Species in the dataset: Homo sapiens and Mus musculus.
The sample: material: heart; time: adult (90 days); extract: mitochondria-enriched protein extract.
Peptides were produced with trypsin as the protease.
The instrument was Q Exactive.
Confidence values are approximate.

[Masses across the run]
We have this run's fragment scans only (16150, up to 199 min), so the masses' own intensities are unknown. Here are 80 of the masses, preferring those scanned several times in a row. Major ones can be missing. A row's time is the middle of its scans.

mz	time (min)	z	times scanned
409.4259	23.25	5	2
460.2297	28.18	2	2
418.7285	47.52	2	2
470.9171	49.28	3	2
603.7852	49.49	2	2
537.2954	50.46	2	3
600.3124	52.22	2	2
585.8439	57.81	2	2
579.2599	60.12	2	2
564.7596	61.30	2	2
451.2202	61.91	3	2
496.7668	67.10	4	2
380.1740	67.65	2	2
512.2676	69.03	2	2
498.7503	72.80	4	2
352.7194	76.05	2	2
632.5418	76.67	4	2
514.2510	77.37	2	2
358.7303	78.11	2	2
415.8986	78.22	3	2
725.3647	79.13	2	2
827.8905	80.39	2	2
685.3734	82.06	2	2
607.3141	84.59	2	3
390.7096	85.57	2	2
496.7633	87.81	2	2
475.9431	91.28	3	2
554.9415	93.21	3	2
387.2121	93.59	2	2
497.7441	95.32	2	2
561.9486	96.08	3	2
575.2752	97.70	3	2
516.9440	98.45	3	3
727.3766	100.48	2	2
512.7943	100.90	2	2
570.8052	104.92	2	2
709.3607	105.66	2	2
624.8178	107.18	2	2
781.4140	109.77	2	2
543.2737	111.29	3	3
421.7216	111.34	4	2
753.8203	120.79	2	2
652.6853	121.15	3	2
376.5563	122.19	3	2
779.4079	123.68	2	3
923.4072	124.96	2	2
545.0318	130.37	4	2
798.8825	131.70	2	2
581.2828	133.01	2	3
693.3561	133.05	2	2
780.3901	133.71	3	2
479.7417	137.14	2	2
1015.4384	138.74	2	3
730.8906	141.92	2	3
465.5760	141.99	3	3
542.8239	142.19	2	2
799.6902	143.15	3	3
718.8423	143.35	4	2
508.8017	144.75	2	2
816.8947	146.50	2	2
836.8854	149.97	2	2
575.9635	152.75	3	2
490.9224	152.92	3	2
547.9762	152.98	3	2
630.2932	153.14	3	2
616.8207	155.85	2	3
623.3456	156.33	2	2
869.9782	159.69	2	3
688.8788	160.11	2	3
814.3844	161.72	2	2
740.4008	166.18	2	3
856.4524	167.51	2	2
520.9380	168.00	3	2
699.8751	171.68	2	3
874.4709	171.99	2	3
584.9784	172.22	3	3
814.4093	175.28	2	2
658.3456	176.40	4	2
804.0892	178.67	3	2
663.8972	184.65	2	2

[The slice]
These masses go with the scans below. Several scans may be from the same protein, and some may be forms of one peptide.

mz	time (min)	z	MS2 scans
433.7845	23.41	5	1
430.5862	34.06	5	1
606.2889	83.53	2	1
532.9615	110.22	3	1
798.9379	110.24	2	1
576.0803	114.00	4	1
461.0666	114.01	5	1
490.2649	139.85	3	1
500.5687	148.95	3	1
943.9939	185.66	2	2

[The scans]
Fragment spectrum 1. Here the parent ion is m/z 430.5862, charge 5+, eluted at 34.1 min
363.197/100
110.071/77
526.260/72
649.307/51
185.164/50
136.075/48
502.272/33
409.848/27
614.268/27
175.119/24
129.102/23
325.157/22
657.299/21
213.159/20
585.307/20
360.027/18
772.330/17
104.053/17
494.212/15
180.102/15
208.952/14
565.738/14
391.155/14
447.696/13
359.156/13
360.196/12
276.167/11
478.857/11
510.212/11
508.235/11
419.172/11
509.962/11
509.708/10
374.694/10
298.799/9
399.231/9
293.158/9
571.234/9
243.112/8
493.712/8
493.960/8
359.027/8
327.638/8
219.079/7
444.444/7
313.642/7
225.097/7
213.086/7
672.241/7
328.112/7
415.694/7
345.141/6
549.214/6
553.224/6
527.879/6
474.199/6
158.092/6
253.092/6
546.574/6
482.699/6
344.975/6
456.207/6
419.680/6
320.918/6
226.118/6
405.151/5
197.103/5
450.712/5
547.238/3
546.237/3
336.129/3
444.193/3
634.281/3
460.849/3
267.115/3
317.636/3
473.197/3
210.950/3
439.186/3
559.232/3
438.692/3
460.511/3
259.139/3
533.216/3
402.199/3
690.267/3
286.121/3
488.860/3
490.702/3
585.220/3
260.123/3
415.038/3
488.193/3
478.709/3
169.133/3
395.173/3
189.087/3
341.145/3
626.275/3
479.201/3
Likeliest peptide: LM(ox)DHGQSHPDDKDMYSTR
Probability: 99%
Annotation: y3+ at 363.197, imm H at 110.071, y4+ at 526.260, imm Y at 136.075, y10+++ at 409.848, y10++ at 614.268, y1+ at 175.119, y5+ at 657.299, y6+ at 772.330, imm M at 104.053, y9++ at 565.738, internal DDK at 359.156, y2+ at 276.167, b9++ at 510.212, y8++ at 508.235, internal PDDKD at 571.234, b2-H2O+ at 243.112, internal SH at 225.097, internal PD at 213.086, internal PDD at 328.112, y1-NH3+ at 158.092, internal DH at 253.092, y14+++ isotope at 546.574, internal PDDK at 456.207, internal SH-CO at 197.103, y7++ at 450.712, y14+++ at 546.237, y2-NH3+ at 259.139, internal ST at 189.087

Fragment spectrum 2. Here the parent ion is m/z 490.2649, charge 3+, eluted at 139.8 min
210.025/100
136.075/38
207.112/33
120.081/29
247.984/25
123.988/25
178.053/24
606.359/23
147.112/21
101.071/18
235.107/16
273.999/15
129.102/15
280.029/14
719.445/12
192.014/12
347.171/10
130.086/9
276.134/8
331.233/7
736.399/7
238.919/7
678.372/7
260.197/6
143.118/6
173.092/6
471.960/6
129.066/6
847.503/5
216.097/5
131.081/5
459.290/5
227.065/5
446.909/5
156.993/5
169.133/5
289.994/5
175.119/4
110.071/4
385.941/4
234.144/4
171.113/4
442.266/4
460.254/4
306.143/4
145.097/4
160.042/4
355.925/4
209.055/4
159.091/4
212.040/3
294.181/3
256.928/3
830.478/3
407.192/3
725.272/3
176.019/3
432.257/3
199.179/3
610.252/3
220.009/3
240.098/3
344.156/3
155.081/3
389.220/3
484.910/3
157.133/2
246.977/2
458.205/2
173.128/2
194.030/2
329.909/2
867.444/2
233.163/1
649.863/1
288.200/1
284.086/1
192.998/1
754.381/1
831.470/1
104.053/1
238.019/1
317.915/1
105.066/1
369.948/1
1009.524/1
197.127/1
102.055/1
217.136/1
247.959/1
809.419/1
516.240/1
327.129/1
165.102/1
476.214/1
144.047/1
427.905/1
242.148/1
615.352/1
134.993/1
Likeliest peptide: AYATSQQIFQAIK
Probability: 99%
Annotation: imm Y at 136.075, a2+ at 207.112, imm F at 120.081, y5+ at 606.359, y1+ at 147.112, imm Q at 101.071, b2+ at 235.107, y1-H2O+ at 129.102, y6+ at 719.445, internal FQA at 347.171, y1-NH3+ at 130.086, y3+ at 331.233, y2+ at 260.197, y7+ at 847.503, y4+ at 459.290, y4-NH3+ at 442.266, internal IFQA at 460.254, b3+ at 306.143, y7-NH3+ at 830.478, b4+ at 407.192, internal SQQ at 344.156, internal QIF at 389.220, b5-H2O+ at 476.214

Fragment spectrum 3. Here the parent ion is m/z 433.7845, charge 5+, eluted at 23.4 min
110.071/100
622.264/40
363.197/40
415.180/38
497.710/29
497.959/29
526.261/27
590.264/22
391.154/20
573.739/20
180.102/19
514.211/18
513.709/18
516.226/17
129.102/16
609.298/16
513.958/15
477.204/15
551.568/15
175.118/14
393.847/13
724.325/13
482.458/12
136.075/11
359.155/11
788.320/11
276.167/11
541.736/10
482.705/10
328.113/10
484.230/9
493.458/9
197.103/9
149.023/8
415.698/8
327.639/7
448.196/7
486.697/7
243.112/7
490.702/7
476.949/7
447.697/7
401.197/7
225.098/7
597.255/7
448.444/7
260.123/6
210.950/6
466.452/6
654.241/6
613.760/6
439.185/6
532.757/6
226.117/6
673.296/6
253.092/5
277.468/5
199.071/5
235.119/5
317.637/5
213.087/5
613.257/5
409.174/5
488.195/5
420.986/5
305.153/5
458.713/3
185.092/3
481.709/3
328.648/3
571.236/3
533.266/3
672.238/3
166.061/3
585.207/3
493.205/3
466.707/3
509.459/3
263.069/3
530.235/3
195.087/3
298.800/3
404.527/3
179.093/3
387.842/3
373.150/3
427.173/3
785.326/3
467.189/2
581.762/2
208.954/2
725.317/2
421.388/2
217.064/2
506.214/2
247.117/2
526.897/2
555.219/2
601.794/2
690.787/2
Relative to scan 1, the neutral mass is about 15.99 Da heavier. Recurring here: scan 1's y1+, y2+, y3+ and y4+. Moved by the same mass, divided by the ion's charge: that scan's y5+ to 673.296, y6+ to 788.320, y7++ to 458.713, y8++ to 516.226, y9++ to 573.739.
Likeliest peptide: LM(ox)DHGQSHPDDKDM(ox)YSTR
Probability: 99%
Annotation: imm H at 110.071, y10++ at 622.264, y3+ at 363.197, y10+++ at 415.180, y4+ at 526.261, y10-CH4SO++ at 590.264, y9++ at 573.739, y8++ at 516.226, y5-CH4SO+ at 609.298, y14+++ at 551.568, y1+ at 175.118, y6-CH4SO+ at 724.325, imm Y at 136.075, internal DDK at 359.155, y6+ at 788.320, y2+ at 276.167, y9-CH4SO++ at 541.736, internal PDD at 328.113, y8-CH4SO++ at 484.230, internal SH-CO at 197.103, internal SH at 225.098, y15+++ at 597.255, y10-H2O++ isotope at 613.760, y5+ at 673.296, internal DH at 253.092, internal HP at 235.119, internal PD at 213.087, y10-H2O++ at 613.257, precursor-CH4SO^5 at 420.986, y7++ at 458.713, internal PD-CO at 185.092, internal PDDKD at 571.236, internal M(ox)D at 263.069, internal HG at 195.087, b7+ at 785.326

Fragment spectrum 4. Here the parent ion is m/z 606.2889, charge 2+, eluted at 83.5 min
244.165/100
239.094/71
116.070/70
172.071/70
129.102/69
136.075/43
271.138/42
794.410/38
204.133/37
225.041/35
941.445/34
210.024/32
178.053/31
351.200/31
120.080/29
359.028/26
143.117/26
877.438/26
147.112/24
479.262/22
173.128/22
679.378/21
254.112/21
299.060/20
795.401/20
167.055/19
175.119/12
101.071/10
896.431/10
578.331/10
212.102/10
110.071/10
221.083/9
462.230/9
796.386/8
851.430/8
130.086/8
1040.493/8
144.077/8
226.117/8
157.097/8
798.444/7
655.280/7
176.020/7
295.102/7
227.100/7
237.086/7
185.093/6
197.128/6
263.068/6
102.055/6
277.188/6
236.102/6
Likeliest peptide: NGVM(ox)DTVQFGK
Probability: 99%
Annotation: b2+ at 172.071, y1-H2O+ at 129.102, b3+ at 271.138, y7+ at 794.410, y2+ at 204.133, y8+ at 941.445, y3+ at 351.200, imm F at 120.080, y8-CH4SO+ at 877.438, y1+ at 147.112, y4+ at 479.262, y6+ at 679.378, b3-NH3+ at 254.112, imm Q at 101.071, y5+ at 578.331, y4-NH3+ at 462.230, y1-NH3+ at 130.086, y9+ at 1040.493, a2+ at 144.077

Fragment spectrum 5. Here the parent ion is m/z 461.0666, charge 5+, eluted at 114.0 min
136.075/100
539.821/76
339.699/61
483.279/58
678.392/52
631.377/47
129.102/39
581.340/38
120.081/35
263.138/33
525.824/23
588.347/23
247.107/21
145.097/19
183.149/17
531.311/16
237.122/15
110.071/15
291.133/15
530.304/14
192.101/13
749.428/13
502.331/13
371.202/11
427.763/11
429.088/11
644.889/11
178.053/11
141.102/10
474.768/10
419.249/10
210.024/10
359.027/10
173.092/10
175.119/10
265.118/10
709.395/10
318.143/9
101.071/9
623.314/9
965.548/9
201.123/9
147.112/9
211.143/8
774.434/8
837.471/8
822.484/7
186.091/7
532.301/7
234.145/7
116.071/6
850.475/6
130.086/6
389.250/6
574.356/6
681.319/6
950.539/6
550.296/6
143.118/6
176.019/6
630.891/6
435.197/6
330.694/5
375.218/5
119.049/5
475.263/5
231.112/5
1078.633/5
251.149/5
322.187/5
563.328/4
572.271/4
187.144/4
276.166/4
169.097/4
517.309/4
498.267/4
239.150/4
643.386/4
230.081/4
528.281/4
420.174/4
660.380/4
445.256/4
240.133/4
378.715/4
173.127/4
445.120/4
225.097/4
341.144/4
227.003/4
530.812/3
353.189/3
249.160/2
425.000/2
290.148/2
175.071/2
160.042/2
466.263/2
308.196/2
Likeliest peptide: KQLVRPDQLPIYTAPPLHSK
Probability: 99%
Annotation: imm Y at 136.075, b9++ at 539.821, y6++ at 339.699, b8++ at 483.279, y6+ at 678.392, y1-H2O+ at 129.102, y5+ at 581.340, b2-H2O++ at 120.081, b10++ at 588.347, internal YT-H2O at 247.107, internal TA-CO at 145.097, internal LP-CO at 183.149, b9-NH3++ at 531.311, internal YT-CO at 237.122, imm H at 110.071, y7+ at 749.428, y3+ at 371.202, b11++ at 644.889, internal AP-CO at 141.102, b8-NH3++ at 474.768, b7++ at 419.249, internal TA at 173.092, internal YT at 265.118, imm Q at 101.071, b8+ at 965.548, y1+ at 147.112, internal LP at 211.143, y2+ at 234.145, y8+ at 850.475, y1-NH3+ at 130.086, y6-H2O++ at 330.694, y7++ at 375.218, b9+ at 1078.633, internal LH at 251.149, y5-H2O+ at 563.328, internal AP at 169.097, y9-H2O++ at 498.267, b2-H2O+ at 239.150, y6-H2O+ at 660.380, internal PPLH at 445.256, b2-NH3+ at 240.133, internal HS at 225.097, internal PDQ at 341.144, b9-H2O++ at 530.812, y3-H2O+ at 353.189, internal PPL at 308.196

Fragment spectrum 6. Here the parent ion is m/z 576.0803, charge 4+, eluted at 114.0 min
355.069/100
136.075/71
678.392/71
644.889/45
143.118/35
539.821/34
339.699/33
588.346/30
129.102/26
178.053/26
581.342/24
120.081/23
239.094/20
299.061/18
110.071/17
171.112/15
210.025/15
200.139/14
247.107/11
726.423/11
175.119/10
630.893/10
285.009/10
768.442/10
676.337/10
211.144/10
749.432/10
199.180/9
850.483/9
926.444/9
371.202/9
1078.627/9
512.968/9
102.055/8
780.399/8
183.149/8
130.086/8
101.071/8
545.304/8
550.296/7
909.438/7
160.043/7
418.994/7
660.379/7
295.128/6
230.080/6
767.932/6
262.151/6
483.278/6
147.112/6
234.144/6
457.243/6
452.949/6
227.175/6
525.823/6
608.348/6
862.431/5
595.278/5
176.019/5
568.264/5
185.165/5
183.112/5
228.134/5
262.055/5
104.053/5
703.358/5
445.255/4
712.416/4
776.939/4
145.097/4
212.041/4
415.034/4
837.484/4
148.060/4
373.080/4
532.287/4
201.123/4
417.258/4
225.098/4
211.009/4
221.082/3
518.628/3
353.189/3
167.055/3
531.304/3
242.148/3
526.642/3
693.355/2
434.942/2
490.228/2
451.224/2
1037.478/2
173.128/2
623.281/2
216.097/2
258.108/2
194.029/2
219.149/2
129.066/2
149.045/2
Same neutral mass as scan 5, in a different charge state and at about the same time. Shared peaks include scan 5's y1+, y2+, y3+, y5+, y6+, y6++, y7+ and y8+.
Likeliest peptide: KQLVRPDQLPIYTAPPLHSK
Probability: 99%
Annotation: imm Y at 136.075, y6+ at 678.392, b11++ at 644.889, b9++ at 539.821, y6++ at 339.699, b10++ at 588.346, y1-H2O+ at 129.102, y5+ at 581.342, b2-H2O++ at 120.081, imm H at 110.071, b12++ at 726.423, internal LP at 211.144, y7+ at 749.432, y8+ at 850.483, y3+ at 371.202, b9+ at 1078.627, internal LP-CO at 183.149, y1-NH3+ at 130.086, imm Q at 101.071, y6-H2O+ at 660.379, b13-H2O++ at 767.932, b8++ at 483.278, y1+ at 147.112, y2+ at 234.144, internal PPLH at 445.255, b13++ at 776.939, b7+ at 837.484, internal PPLHS at 532.287, internal HS at 225.098, y3-H2O+ at 353.189, b9-NH3++ at 531.304, internal QL at 242.148
Another precursor seems to contribute: AVGLISHVLEQNQEGDAAYRK [z=4] - b2+ at 171.112, b3+ at 228.134, y5+ at 608.348, y7+ at 780.399, y8+ at 909.438

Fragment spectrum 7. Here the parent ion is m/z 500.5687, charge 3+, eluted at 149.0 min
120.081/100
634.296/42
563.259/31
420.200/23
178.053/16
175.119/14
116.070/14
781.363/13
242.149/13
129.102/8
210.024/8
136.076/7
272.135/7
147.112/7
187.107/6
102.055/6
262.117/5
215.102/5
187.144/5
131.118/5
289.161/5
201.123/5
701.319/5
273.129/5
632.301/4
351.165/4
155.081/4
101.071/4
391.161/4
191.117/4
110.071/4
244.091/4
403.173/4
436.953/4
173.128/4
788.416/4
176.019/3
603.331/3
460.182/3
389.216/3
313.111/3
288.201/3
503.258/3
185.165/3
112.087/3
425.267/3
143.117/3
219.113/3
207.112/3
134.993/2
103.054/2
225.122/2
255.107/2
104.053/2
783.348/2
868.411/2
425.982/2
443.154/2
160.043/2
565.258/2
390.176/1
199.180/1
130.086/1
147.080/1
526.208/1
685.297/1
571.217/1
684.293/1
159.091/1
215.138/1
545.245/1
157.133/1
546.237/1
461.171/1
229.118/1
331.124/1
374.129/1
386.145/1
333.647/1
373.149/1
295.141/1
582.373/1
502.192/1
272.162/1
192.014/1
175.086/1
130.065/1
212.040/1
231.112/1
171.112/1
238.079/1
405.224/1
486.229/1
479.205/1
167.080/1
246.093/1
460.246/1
Likeliest peptide: LQFNETFAEMNR
Probability: 99%
Annotation: imm F at 120.081, y3+ at 420.200, y1+ at 175.119, b2+ at 242.149, y2-NH3+ at 272.135, imm E at 102.055, y2+ at 289.161, b5+ at 632.301, imm Q at 101.071, internal FNE at 391.161, y3-NH3+ at 403.173, b3+ at 389.216, b4+ at 503.258, imm R-NH3 at 112.087, b2-NH3+ at 225.122, imm M at 104.053, internal QFN at 390.176, y11-NH3++ at 685.297, internal FNE-H2O at 373.149, b4-NH3+ at 486.229

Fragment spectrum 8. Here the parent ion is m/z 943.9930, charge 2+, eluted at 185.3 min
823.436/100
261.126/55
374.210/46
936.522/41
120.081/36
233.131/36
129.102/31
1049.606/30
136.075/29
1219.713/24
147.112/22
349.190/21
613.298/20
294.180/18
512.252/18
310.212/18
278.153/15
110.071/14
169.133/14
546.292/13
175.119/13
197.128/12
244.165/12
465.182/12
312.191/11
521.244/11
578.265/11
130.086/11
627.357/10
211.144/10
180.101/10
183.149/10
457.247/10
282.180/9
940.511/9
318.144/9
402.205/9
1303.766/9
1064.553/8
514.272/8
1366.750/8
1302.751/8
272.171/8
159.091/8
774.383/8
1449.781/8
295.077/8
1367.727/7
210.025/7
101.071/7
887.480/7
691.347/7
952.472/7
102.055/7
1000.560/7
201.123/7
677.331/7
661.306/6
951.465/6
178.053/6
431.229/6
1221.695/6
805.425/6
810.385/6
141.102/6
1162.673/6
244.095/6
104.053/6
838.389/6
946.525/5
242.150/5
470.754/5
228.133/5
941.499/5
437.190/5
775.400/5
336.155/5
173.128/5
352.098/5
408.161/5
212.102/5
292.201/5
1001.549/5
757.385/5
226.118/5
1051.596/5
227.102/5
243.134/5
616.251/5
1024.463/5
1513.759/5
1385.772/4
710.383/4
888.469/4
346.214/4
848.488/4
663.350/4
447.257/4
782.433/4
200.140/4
Likeliest peptide: (ac)-MSLRRHIGNPEYLMK
Probability: 40%
Alternative assignments: something else, 60%
Annotation: b6+ at 823.436, y2-NH3+ at 261.126, y3-NH3+ at 374.210, b7+ at 936.522, y1-H2O+ at 129.102, imm Y at 136.075, y1+ at 147.112, y2+ at 278.153, imm H at 110.071, y1-NH3+ at 130.086, y9+ at 1064.553, y8+ isotope at 952.472, imm E at 102.055, y8+ at 951.465, b13++ at 805.425, imm M at 104.053

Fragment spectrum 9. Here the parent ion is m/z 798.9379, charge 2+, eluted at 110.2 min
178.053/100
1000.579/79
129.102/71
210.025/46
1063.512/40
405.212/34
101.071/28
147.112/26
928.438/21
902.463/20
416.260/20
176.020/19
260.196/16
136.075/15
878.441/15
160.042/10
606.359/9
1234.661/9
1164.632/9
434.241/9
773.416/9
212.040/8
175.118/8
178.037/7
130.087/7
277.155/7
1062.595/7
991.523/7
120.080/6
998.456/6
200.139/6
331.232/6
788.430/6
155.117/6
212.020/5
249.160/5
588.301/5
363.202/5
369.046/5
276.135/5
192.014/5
Compared with scan 2, this peptide measures about 128.09 Da heavier. The peaks in common include scan 2's y1+, y2+, y3+ and y5+. Shifted by that mass: that scan's b2+ to 363.202 (b3+ here), b3+ to 434.241 (b4+ here).
Likeliest peptide: KAYATSQQIFQAIK
Probability: 99%
Annotation: y1-H2O+ at 129.102, imm Q at 101.071, y1+ at 147.112, y2+ at 260.196, imm Y at 136.075, b8+ at 878.441, y5+ at 606.359, y11+ at 1234.661, b4+ at 434.241, y1-NH3+ at 130.087, y9+ at 1062.595, b9+ at 991.523, imm F at 120.080, b2+ at 200.139, y3+ at 331.232, b3+ at 363.202

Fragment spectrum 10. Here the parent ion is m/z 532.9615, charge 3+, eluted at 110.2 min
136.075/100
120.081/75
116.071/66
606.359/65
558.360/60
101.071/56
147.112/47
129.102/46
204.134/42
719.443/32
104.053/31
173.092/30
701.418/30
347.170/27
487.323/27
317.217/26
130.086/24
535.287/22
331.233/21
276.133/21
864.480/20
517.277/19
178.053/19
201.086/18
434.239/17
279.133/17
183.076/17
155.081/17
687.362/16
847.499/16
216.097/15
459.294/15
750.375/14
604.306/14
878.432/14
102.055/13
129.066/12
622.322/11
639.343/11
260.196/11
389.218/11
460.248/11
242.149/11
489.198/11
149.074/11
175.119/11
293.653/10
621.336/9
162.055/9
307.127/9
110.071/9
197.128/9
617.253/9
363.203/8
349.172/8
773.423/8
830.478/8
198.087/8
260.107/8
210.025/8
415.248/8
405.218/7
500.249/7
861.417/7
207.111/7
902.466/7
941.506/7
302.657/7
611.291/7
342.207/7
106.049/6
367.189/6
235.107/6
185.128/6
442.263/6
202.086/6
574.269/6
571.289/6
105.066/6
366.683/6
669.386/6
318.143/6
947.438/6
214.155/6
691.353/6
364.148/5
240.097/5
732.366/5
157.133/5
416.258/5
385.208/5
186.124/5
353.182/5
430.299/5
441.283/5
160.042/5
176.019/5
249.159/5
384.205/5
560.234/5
Same neutral mass as scan 9, at another charge and at about the same time. Recurring here: that scan's b3+, b4+, b8+, y1+, y2+, y3+ and y5+.
Likeliest peptide: KAYATSQQIFQAIK
Probability: 99%
Annotation: imm Y at 136.075, imm F at 120.081, y5+ at 606.359, imm Q at 101.071, y1+ at 147.112, y1-H2O+ at 129.102, y6+ at 719.443, internal FQA at 347.170, y1-NH3+ at 130.086, b5+ at 535.287, y3+ at 331.233, b5-H2O+ at 517.277, b4+ at 434.239, y7+ at 847.499, y4+ at 459.294, b7+ at 750.375, b6-H2O+ at 604.306, b8+ at 878.432, b6+ at 622.322, y2+ at 260.196, internal QIF at 389.218, b3+ at 363.203, y7-NH3+ at 830.478, b8-NH3+ at 861.417, b6-H2O++ at 302.657, y4-NH3+ at 442.263, b7-H2O++ at 366.683, b7-H2O+ at 732.366, y4-H2O+ at 441.283

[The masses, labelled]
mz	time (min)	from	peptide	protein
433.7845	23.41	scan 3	LM(ox)DHGQSHPDDKDM(ox)YSTR	Apool
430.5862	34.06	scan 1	LM(ox)DHGQSHPDDKDMYSTR	Apool
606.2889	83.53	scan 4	NGVM(ox)DTVQFGK	Apool
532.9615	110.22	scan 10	KAYATSQQIFQAIK	Apool
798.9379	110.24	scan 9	KAYATSQQIFQAIK	Apool
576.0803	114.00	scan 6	KQLVRPDQLPIYTAPPLHSK	Apool
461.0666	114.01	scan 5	KQLVRPDQLPIYTAPPLHSK	Apool
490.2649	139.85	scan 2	AYATSQQIFQAIK	Apool
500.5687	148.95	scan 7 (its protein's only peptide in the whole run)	LQFNETFAEMNR	COX4I2 (rests on one peptide)
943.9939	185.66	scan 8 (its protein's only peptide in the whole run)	(ac)-MSLRRHIGNPEYLMK (only a guess)	CEP41, if the peptide is right (rests on one peptide)

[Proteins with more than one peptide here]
- Scans 1, 2, 3, 4, 5, 6, 9 and 10: 5 peptides of MICOS complex subunit Mic27 (Apool, Q78IK4). These scans cover residues 33-52, 88-98, 167-180 and 247-264 of its 265 residues.